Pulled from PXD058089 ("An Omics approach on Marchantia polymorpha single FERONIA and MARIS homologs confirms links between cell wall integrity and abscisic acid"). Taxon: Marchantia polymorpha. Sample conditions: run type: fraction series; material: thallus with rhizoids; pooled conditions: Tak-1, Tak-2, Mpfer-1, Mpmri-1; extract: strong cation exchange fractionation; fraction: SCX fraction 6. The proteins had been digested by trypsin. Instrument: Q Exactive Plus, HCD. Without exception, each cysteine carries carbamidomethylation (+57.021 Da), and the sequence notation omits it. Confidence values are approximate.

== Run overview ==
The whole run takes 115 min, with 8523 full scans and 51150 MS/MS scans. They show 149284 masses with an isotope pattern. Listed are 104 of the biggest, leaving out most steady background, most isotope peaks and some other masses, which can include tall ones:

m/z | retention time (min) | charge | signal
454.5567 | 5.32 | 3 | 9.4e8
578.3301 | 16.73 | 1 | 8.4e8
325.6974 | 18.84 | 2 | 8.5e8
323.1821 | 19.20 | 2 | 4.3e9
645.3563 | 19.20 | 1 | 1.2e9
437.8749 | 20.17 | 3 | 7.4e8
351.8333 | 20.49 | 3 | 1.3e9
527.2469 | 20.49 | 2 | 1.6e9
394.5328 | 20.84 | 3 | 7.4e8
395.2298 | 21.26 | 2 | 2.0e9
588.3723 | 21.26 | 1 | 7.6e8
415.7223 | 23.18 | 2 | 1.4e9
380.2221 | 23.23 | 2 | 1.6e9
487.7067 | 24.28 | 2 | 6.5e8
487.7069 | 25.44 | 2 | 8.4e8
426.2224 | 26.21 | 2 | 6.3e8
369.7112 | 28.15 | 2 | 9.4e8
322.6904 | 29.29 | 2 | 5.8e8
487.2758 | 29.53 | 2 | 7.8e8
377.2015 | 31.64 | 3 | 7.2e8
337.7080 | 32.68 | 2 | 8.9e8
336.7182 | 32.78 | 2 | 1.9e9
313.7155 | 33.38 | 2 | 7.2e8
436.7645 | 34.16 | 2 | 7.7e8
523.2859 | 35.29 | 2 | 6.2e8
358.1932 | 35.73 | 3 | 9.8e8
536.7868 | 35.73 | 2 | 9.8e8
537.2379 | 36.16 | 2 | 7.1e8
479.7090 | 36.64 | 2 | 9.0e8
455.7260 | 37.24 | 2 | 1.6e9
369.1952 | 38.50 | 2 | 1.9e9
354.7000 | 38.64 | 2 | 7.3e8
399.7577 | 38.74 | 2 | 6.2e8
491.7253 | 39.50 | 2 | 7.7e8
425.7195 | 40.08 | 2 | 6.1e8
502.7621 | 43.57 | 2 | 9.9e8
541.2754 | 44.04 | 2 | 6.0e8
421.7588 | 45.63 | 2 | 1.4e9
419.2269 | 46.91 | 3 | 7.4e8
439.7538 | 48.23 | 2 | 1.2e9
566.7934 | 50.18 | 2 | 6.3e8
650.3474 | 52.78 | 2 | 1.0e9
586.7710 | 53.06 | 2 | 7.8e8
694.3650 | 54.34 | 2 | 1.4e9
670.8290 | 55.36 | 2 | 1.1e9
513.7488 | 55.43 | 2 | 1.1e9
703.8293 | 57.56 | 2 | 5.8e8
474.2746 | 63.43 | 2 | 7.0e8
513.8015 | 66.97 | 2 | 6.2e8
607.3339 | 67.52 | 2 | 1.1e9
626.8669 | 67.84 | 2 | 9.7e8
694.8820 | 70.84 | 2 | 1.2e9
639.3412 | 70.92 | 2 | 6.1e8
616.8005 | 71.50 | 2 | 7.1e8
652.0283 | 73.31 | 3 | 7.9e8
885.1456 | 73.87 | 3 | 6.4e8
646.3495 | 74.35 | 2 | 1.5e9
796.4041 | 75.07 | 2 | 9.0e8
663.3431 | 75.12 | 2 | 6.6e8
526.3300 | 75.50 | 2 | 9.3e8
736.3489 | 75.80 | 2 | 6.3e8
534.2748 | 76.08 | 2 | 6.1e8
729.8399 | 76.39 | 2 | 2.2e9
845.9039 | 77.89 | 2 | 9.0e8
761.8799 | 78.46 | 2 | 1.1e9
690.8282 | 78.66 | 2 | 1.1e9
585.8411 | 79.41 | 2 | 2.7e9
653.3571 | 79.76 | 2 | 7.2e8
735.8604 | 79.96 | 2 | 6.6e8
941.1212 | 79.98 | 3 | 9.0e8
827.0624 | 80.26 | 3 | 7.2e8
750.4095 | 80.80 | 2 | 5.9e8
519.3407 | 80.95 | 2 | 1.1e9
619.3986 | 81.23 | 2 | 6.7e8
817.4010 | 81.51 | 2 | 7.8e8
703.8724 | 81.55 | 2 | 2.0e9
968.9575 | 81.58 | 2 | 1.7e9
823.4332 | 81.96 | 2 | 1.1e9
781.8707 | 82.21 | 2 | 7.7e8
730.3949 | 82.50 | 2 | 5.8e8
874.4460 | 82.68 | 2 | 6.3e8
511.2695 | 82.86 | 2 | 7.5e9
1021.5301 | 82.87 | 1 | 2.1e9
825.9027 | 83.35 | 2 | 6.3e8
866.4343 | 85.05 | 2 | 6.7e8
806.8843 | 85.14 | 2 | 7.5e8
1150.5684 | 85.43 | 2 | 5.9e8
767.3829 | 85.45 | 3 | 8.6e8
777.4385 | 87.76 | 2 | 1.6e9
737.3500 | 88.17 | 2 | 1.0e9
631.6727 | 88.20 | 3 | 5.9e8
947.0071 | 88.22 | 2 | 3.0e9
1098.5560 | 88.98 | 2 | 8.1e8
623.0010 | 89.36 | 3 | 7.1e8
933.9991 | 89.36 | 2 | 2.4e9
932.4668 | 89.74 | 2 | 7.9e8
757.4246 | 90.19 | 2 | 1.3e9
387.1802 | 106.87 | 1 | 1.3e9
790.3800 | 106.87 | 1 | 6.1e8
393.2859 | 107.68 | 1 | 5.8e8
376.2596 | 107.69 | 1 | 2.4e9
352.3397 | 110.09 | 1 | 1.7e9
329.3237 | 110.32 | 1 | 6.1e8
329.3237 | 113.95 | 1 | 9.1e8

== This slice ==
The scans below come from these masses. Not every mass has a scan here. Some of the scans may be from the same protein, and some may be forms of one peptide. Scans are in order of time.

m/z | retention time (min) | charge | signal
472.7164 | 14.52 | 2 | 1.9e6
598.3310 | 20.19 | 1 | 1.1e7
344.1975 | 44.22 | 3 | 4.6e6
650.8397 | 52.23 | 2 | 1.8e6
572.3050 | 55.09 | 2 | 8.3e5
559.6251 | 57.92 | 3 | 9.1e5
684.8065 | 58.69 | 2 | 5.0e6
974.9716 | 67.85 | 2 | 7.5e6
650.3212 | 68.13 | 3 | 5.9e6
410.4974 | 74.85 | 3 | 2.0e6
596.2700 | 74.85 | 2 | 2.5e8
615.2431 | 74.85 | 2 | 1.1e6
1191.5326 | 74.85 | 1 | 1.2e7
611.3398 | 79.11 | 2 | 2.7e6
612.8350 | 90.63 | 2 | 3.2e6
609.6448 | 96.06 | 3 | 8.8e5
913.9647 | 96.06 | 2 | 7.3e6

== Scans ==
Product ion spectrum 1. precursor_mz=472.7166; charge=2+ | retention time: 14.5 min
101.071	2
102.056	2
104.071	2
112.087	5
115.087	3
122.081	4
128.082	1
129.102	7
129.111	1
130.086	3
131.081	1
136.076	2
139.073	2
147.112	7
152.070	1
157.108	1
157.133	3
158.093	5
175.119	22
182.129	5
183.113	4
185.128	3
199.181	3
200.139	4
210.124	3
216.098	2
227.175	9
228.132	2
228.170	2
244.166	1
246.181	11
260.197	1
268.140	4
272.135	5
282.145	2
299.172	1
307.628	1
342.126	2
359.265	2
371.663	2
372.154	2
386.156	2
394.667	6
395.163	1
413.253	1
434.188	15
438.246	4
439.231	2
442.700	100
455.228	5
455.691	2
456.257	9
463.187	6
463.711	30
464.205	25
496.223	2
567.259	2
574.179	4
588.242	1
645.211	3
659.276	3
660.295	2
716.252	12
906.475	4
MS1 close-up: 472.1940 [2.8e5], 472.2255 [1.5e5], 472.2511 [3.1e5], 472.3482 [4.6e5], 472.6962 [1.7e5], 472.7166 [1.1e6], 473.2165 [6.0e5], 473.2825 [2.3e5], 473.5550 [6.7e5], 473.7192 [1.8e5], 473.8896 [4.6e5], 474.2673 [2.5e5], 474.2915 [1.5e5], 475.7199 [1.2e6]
Identified fragments: -
Putative IDs: not identified

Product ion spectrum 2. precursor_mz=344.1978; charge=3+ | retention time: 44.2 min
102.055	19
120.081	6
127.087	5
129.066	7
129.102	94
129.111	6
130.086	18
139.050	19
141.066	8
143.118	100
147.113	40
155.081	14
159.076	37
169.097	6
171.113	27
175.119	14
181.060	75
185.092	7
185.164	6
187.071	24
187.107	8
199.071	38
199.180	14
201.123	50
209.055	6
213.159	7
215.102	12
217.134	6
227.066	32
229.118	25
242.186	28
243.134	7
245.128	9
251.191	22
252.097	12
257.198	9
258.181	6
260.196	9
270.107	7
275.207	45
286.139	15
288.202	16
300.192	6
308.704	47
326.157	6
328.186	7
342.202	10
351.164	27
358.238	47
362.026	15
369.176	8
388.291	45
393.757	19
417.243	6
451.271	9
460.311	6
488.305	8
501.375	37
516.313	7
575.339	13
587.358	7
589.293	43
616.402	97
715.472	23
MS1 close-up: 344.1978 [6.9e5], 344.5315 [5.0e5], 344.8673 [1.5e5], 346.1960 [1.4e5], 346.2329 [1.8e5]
Identified fragments: 616.402 = y5; 129.102 = y1-H2O; 358.238 = y6++; 308.704 = y5++; 275.207 = y2; 388.291 = y3; 147.113 = y1; 501.375 = y4; 227.066 = b2-H2O; 715.472 = y6; 251.191 = y4++; 393.757 = y7++; 102.055 = a1; 130.086 = y1-NH3; 286.139 = internal DAV; 342.202 = internal DLI; 451.271 = y8++; 257.198 = y2-H2O; 328.186 = internal VDL; 258.181 = y2-NH3; 300.192 = y5-NH3++
Putative IDs:
#1 EDAVDLIKK (prob. 99%)
From: NTF2-like domain-containing protein (Mp_1g14720, A0AAF6AQ80)

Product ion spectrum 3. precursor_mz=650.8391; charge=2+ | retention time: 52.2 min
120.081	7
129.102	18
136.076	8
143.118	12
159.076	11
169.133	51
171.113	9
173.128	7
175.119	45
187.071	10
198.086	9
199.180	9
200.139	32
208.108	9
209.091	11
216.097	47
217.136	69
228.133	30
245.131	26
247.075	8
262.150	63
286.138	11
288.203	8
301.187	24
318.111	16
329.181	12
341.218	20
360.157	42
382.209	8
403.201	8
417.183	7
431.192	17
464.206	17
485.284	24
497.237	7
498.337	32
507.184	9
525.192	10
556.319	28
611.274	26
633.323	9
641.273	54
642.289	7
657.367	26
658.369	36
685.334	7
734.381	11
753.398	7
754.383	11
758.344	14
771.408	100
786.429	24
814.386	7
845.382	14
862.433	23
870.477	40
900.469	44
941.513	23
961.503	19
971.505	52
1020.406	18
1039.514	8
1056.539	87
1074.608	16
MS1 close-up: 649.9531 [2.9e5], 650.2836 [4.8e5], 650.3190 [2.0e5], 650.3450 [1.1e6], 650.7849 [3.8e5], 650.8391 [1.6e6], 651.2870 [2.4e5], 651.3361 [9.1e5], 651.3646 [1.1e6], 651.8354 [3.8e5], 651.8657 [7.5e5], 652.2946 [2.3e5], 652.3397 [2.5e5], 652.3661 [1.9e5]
Identified fragments: 771.408 = y8; 1056.539 = y11; 217.136 = a2; 175.119 = y1; 360.157 = b3; 870.477 = y9; 556.319 = y6; 657.367 = y7; 245.131 = b2; 485.284 = y5; 941.513 = y10; 431.192 = b4; 318.111 = internal MDA; 754.383 = y8-NH3; 286.138 = internal DAV; 403.201 = a4; 1039.514 = y11-NH3; 753.398 = y8-H2O
Putative IDs:
#1 LMDAVNTAGGPVR (prob. 99%)
From: Uncharacterized protein (Mp_4g09750, A0AAF6B878)
Looks chimeric with: GTGLANQCPIIR [z=2] - 159.076 = b2; 216.097 = b3; 288.203 = y2; 329.181 = b4; 498.337 = y4; 658.369 = y5; 786.429 = y6; 900.469 = y7; 971.505 = y8

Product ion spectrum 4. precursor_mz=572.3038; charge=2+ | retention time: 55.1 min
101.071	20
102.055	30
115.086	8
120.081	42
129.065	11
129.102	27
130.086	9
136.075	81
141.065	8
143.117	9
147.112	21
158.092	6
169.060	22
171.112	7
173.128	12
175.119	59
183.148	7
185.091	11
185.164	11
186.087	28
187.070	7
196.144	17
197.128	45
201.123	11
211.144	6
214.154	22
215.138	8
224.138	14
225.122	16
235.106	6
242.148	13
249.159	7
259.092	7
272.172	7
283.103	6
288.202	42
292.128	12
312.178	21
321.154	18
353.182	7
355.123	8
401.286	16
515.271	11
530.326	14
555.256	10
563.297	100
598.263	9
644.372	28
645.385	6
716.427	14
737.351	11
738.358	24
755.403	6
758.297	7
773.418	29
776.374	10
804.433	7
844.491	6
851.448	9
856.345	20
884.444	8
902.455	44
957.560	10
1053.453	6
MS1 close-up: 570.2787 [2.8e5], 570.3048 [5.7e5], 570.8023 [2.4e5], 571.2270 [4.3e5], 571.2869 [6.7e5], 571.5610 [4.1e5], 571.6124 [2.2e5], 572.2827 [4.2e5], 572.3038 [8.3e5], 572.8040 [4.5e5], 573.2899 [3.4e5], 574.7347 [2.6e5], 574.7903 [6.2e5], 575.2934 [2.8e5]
Identified fragments: 563.297 = prec-H2O++; 175.119 = y1; 902.455 = y7; 288.202 = y2; 102.055 = immonium E; 773.418 = y6; 644.372 = y5; 214.154 = a2; 101.071 = a1; 401.286 = y3; 225.122 = b2-NH3; 530.326 = y4; 224.138 = b2-H2O; 242.148 = b2; 884.444 = y7-H2O; 353.182 = b3-H2O; 755.403 = y6-H2O; 158.092 = y1-NH3
Putative IDs:
#1 QLEENELLR (prob. 99%)
From: Beta-taxilin (AXG93_1154s1630, A0A176WRE8)

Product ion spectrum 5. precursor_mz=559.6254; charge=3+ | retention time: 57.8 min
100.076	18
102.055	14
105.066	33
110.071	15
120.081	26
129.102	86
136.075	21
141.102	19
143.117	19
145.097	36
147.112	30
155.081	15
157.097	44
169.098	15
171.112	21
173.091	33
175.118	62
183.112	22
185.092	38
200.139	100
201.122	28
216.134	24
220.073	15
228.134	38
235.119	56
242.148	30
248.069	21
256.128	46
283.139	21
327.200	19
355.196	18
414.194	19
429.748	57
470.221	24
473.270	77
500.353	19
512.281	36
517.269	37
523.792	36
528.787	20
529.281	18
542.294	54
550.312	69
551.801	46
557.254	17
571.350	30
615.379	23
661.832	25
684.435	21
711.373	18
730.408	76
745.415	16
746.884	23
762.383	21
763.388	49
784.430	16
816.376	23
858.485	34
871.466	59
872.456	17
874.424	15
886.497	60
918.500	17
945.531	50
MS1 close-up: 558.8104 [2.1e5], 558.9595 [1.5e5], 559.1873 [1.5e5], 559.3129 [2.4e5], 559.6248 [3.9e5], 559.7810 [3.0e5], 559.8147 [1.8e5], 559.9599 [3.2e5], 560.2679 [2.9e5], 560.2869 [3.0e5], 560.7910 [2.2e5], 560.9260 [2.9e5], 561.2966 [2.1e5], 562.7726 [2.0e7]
Identified fragments: 175.118 = y1; 886.497 = y8; 551.801 = y10-H2O++; 256.128 = b3; 157.097 = a2; 228.134 = a3; 185.092 = b2; 512.281 = y9++; 571.350 = y5; 661.832 = y12++; 470.221 = internal PAVSD; 746.884 = y14++; 684.435 = y6; 327.200 = a4; 355.196 = b4; 711.373 = y13++; 557.254 = b6; 110.071 = immonium H
Putative IDs:
#1 SPAVSDPHSDLPTVVR (prob. 99%)
From: Cytochrome b561 domain-containing protein (AXG93_1154s1510, A0A176WRF4)

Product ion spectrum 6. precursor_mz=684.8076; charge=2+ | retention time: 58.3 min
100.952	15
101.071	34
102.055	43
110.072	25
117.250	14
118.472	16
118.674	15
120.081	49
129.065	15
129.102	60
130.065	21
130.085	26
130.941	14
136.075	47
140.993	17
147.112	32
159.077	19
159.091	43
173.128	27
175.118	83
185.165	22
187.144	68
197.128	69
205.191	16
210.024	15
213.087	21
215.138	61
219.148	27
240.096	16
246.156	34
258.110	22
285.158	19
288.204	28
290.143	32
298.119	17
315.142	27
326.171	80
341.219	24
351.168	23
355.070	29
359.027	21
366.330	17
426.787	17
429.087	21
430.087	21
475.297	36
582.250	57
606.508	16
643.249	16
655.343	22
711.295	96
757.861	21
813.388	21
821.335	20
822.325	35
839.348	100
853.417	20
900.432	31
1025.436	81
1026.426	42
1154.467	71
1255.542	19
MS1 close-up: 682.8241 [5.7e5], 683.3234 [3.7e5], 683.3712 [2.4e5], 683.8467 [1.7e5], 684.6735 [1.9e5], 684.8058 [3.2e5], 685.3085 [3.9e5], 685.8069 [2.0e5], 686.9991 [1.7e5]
Identified fragments: 839.348 = y6; 711.295 = y5; 175.118 = y1; 1025.436 = y7; 326.171 = b3-H2O; 1154.467 = y8; 197.128 = b2-H2O; 187.144 = a2; 215.138 = b2; 582.250 = y4; 136.075 = immonium Y; 159.091 = immonium W; 102.055 = immonium E; 822.325 = y6-NH3; 101.071 = immonium Q; 290.143 = y2; 315.142 = internal WQ; 258.110 = internal QE; 821.335 = y6-H2O; 1255.542 = y9; 240.096 = internal QE-H2O
Putative IDs:
#1 LTEWQEYEDR (prob. 99%)
From: NTF2-like domain-containing protein (Mp_1g14720, A0AAF6AQ80)

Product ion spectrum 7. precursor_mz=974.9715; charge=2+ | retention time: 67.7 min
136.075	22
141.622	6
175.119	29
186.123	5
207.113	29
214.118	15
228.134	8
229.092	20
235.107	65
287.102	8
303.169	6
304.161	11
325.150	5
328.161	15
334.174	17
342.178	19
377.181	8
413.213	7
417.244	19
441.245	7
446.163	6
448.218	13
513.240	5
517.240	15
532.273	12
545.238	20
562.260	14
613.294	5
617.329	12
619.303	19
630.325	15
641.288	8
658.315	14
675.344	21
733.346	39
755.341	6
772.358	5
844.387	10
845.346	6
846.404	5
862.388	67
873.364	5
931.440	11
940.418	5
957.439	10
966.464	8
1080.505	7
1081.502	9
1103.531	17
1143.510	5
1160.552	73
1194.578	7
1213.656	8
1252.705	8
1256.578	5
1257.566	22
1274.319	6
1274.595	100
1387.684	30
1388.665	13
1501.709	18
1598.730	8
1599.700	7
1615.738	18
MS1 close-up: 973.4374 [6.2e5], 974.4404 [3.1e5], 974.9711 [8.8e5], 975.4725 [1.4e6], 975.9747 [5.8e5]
Identified fragments: 1274.595 = y11; 1160.552 = y10; 862.388 = y7; 235.107 = b2; 733.346 = y6; 1387.684 = y12; 175.119 = y1; 207.113 = a2; 1257.566 = y11-NH3; 136.075 = immonium Y; 675.344 = b6; 229.092 = internal NN; 545.238 = b5-NH3; 417.244 = y3; 342.178 = internal NNL; 619.303 = y5; 1501.709 = y13; 1103.531 = y9; 334.174 = b3; 328.161 = internal VNN; 214.118 = internal VN; 562.260 = b5; 658.315 = b6-NH3; 448.218 = b4; 532.273 = y4; 304.161 = y2; 957.439 = b9-NH3; 966.464 = prec-NH3++; 377.181 = internal YVN; 1598.730 = y14-NH3; 228.134 = internal NL; 413.213 = internal LNGQ; 441.245 = internal VNNL; 772.358 = b7-NH3; 186.123 = internal VN-CO; 846.404 = b8; 1256.578 = y11-H2O
Putative IDs:
#1 AYVNNLNGQIENSDLER (prob. 99%)
From: superoxide dismutase (AXG93_2550s1230, A0A176VP84)

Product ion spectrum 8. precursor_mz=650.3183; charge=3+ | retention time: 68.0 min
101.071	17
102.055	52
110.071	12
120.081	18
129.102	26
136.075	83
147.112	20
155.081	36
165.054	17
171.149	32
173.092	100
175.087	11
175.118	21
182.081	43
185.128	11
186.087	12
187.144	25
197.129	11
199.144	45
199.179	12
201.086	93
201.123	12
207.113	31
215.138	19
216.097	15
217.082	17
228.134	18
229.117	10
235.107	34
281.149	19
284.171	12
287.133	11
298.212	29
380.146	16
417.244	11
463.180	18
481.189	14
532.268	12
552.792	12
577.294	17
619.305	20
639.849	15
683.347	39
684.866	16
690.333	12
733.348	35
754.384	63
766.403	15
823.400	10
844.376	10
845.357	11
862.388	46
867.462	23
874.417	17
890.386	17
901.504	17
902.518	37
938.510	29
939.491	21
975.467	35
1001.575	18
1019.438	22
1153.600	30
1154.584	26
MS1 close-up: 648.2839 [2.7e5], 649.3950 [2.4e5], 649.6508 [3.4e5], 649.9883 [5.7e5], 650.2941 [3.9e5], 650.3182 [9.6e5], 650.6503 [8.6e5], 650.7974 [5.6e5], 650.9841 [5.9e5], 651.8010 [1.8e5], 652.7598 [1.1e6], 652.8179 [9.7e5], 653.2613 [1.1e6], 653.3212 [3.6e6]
Same neutral mass as scan 7, at another charge and at about the same time. Shared peaks include that scan's b2, y1, y3, y4, y5, y6 and y7.
Identified fragments: 136.075 = immonium Y; 102.055 = immonium E; 862.388 = y7; 975.467 = y8; 733.348 = y6; 235.107 = b2; 207.113 = a2; 175.118 = y1; 619.305 = y5; 101.071 = immonium Q; 532.268 = y4; 845.357 = y7-NH3; 287.133 = y2-NH3; 417.244 = y3; 844.376 = y7-H2O
Putative IDs:
#1 AYVNNLNGQIENSDLER (prob. 99%)
From: superoxide dismutase (AXG93_2550s1230, A0A176VP84)

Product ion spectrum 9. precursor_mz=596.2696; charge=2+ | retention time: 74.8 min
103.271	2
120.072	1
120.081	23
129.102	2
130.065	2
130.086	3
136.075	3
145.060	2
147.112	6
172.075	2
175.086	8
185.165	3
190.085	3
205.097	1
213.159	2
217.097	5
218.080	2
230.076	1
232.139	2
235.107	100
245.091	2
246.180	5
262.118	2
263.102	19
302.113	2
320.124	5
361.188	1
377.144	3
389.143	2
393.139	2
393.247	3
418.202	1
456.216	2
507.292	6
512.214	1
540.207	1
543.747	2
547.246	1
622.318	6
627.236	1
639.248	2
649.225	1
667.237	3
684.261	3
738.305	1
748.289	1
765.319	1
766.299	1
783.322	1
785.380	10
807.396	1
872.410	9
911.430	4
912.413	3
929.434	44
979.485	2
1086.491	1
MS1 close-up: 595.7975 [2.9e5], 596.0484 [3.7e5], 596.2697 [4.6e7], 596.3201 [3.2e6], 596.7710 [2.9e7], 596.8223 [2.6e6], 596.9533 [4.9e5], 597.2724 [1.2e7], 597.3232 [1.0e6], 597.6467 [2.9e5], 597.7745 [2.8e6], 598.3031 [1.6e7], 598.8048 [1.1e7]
Identified fragments: 235.107 = a2; 929.434 = y8; 120.081 = immonium F; 263.102 = b2; 785.380 = y6; 872.410 = y7; 147.112 = y1; 507.292 = y4; 622.318 = y5; 320.124 = b3; 246.180 = y2; 911.430 = y8-H2O; 393.247 = y3; 377.144 = internal DNF; 667.237 = b6-H2O; 136.075 = immonium Y; 130.086 = y1-NH3; 912.413 = y8-NH3; 129.102 = y1-H2O; 262.118 = internal NF; 393.139 = internal YDN; 302.113 = b3-H2O; 389.143 = b4-H2O; 145.060 = internal GS; 456.216 = y8-H2O++; 245.091 = b2-H2O; 205.097 = internal FG; 540.207 = internal YDNF; 230.076 = internal DN; 361.188 = internal NFV
Putative IDs:
#1 DFGSYDNFVK (prob. 99%)
From: superoxide dismutase (AXG93_2550s1230, A0A176VP84)

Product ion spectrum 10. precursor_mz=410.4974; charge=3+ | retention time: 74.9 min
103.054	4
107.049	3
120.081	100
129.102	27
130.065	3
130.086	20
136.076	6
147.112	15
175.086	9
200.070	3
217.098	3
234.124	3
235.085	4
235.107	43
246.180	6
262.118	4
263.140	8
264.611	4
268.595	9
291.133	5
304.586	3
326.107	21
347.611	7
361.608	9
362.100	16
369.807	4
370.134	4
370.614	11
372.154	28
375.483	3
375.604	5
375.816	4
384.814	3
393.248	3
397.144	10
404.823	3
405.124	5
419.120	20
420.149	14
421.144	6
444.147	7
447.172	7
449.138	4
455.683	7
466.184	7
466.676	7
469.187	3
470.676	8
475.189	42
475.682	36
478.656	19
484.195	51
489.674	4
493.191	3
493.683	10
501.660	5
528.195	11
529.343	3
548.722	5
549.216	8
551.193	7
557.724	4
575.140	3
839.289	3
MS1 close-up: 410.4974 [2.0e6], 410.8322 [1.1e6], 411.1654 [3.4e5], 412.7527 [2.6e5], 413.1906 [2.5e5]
Against scan 9, this peptide measures about 37.95 Da heavier. Shared peaks include that scan's y1, y2 and y3.
Identified fragments: 120.081 = immonium F; 484.195 = y8++; 235.107 = a2; 475.189 = y8-H2O++; 475.682 = y8-NH3++; 372.154 = y9+++; 129.102 = y1-H2O; 130.086 = y1-NH3; 147.112 = y1; 549.216 = y9-NH3++; 447.172 = y7-NH3++; 455.683 = y7++; 136.076 = immonium Y; 246.180 = y2; 548.722 = y9-H2O++; 262.118 = internal NF; 557.724 = y9++; 404.823 = prec-NH3+++; 393.248 = y3; 234.124 = internal NF-CO
Putative IDs:
#1 DFGSYDNFVK with a calcium ion in place of two protons (+37.947 Da); the site is not settled (prob. 90%)
From: superoxide dismutase (AXG93_2550s1230, A0A176VP84)

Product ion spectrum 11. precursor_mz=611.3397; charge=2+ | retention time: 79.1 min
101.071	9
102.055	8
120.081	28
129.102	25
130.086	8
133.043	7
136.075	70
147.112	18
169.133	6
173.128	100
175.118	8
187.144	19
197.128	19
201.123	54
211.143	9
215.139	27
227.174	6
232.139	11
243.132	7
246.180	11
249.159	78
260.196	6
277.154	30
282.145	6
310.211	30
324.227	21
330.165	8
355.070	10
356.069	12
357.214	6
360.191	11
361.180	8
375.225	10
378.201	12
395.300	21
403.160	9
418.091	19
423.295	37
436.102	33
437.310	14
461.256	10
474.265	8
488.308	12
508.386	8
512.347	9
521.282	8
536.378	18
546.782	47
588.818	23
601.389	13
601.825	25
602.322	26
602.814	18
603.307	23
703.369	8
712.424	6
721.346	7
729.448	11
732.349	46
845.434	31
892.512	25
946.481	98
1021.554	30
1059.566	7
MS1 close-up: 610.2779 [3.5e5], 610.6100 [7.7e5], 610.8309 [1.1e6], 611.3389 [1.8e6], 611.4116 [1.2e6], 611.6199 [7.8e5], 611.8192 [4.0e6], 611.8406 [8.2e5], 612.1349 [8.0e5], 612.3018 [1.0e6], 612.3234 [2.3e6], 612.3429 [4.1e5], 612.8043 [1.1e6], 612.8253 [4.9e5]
Identified fragments: 173.128 = a2; 136.075 = immonium Y; 201.123 = b2; 1021.554 = y8; 129.102 = y1-H2O; 892.512 = y7; 147.112 = y1; 601.389 = y5; 488.308 = y4; 729.448 = y6; 246.180 = y2; 375.225 = y3; 101.071 = immonium Q; 102.055 = immonium E; 330.165 = b3; 130.086 = y1-NH3; 357.214 = y3-H2O; 712.424 = y6-NH3
Putative IDs:
#1 SLEYQLLEVK (prob. 99%)
From: Beta-taxilin (AXG93_1154s1630, A0A176WRE8)

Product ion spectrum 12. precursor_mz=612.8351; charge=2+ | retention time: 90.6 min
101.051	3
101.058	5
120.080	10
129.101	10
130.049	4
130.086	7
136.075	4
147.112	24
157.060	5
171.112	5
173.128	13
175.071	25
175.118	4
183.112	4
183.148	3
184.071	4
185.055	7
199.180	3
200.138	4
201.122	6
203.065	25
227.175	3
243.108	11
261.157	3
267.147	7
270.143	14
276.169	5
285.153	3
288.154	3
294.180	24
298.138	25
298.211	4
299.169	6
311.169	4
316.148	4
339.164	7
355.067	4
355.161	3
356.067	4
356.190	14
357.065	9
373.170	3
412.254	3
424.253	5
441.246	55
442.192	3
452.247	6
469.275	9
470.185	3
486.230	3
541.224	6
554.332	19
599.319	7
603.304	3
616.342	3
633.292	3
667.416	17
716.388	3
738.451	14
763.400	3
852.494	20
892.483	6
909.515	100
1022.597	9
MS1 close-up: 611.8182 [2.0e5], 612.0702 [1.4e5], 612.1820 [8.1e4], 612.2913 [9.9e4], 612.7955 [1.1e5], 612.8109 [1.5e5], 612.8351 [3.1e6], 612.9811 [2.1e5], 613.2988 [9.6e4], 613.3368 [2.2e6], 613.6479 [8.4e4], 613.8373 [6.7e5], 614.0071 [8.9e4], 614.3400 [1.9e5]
Identified fragments: 909.515 = y8; 441.246 = y3; 175.071 = a2; 203.065 = b2; 298.138 = b3-H2O; 294.180 = y2; 147.112 = y1; 852.494 = y7; 554.332 = y4; 667.416 = y5; 738.451 = y6; 356.190 = internal IGNA; 173.128 = internal SI-CO; 243.108 = internal GNA; 129.101 = y1-H2O; 120.080 = immonium F; 1022.597 = y9; 130.086 = y1-NH3; 185.055 = b2-H2O; 892.483 = y8-NH3; 299.169 = internal NAL; 541.224 = b6-NH3; 201.122 = internal SI; 171.112 = internal IG; 276.169 = y2-H2O; 298.211 = internal ALI; 183.112 = internal SI-H2O; 316.148 = b3; 285.153 = internal IGN; 227.175 = internal LI; 261.157 = internal IF; 412.254 = internal NALI; 373.170 = b4; 470.185 = b5-NH3; 288.154 = a3; 355.161 = b4-H2O; 199.180 = internal LI-CO
Putative IDs:
#1 DSIGNALIFFK (prob. 99%)
From: Globin domain-containing protein (AXG93_3822s1490, A0A176WLI6)

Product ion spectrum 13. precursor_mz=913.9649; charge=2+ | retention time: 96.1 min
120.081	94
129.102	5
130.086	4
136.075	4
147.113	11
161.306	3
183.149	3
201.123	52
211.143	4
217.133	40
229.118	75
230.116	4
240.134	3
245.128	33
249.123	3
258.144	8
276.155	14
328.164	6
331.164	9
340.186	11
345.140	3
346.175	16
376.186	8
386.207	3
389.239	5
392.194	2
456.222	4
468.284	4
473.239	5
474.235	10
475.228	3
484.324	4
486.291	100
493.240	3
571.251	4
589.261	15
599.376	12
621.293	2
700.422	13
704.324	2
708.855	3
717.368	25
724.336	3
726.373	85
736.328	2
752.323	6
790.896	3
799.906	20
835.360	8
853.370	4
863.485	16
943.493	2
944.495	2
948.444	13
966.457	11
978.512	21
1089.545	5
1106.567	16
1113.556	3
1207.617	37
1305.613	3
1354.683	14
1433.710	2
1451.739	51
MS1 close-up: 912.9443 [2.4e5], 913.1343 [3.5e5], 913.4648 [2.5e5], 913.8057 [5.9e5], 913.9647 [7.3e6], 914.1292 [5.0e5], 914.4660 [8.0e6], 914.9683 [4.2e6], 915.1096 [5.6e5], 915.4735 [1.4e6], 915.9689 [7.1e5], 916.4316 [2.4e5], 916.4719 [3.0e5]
Identified fragments: 486.291 = y4; 120.081 = immonium F; 726.373 = y12++; 229.118 = b2; 201.123 = a2; 1451.739 = y12; 217.133 = internal FP-CO; 1207.617 = y10; 245.128 = internal FP; 717.368 = y12-H2O++; 978.512 = y8; 799.906 = y13++; 346.175 = internal PFT; 863.485 = y7; 1106.567 = y9; 589.261 = internal PFTQD; 276.155 = y2; 1354.683 = y11; 700.422 = y6; 599.376 = y5; 340.186 = internal PLE; 147.113 = y1; 474.235 = internal PFTQ; 376.186 = b3; 258.144 = y2-H2O; 328.164 = internal PFT-H2O; 752.323 = internal PFTQDY; 129.102 = y1-H2O; 389.239 = y3; 1089.545 = y9-NH3; 473.239 = b4; 130.086 = y1-NH3; 468.284 = y4-H2O; 136.075 = immonium Y; 211.143 = internal LP; 790.896 = y13-H2O++; 345.140 = internal TQD; 249.123 = internal FT; 183.149 = internal LP-CO; 493.240 = internal FPFT; 392.194 = internal FPF
Putative IDs:
#1 DLFPFTQDYTLPLEK (prob. 99%)
From: Globin domain-containing protein (AXG93_3822s1490, A0A176WLI6)

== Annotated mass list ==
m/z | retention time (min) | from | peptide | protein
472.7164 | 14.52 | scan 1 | unknown | -
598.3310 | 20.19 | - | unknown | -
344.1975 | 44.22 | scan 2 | EDAVDLIKK | NTF2-like domain-containing protein (A0AAF6AQ80)
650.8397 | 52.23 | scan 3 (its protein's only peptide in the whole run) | LMDAVNTAGGPVR | Uncharacterized protein (A0AAF6B878) (rests on one peptide)
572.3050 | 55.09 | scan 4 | QLEENELLR | Beta-taxilin (A0A176WRE8)
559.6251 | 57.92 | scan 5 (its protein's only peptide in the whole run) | SPAVSDPHSDLPTVVR | Cytochrome b561 domain-containing protein (A0A176WRF4) (rests on one peptide)
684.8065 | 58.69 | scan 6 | LTEWQEYEDR | NTF2-like domain-containing protein (A0AAF6AQ80)
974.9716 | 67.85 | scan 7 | AYVNNLNGQIENSDLER | superoxide dismutase (A0A176VP84)
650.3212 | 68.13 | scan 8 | AYVNNLNGQIENSDLER | superoxide dismutase (A0A176VP84)
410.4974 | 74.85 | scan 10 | DFGSYDNFVK and a calcium ion in place of two protons (+37.947 Da), position not fixed by the fragments | superoxide dismutase (A0A176VP84)
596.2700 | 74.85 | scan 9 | DFGSYDNFVK | superoxide dismutase (A0A176VP84)
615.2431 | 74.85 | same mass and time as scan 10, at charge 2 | DFGSYDNFVK plus a calcium ion in place of two protons (+37.947 Da), site not determined | superoxide dismutase (A0A176VP84)
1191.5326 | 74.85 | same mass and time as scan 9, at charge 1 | DFGSYDNFVK | superoxide dismutase (A0A176VP84)
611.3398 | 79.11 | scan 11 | SLEYQLLEVK | Beta-taxilin (A0A176WRE8)
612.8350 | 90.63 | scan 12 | DSIGNALIFFK | Globin domain-containing protein (A0A176WLI6)
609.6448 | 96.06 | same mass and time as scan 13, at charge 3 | DLFPFTQDYTLPLEK | Globin domain-containing protein (A0A176WLI6)
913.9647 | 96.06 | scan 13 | DLFPFTQDYTLPLEK | Globin domain-containing protein (A0A176WLI6)

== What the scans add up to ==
- Scans 2 and 6: 2 peptides of NTF2-like domain-containing protein (Mp_1g14720, A0AAF6AQ80). These scans cover residues 112-120 and 174-183 of its 246 residues.
- Scans 4 and 11: 2 peptides of Beta-taxilin (AXG93_1154s1630, A0A176WRE8). These scans cover residues 455-463 and 488-497 of its 739 residues.
- Scans 7, 8, 9 and 10: 2 peptides of superoxide dismutase (AXG93_2550s1230, A0A176VP84). These scans cover residues 75-91 and 146-155 of its 1035 residues.
- Scans 12 and 13: 2 peptides of Globin domain-containing protein (AXG93_3822s1490, A0A176WLI6). These scans cover residues 44-54 and 65-79 of its 192 residues.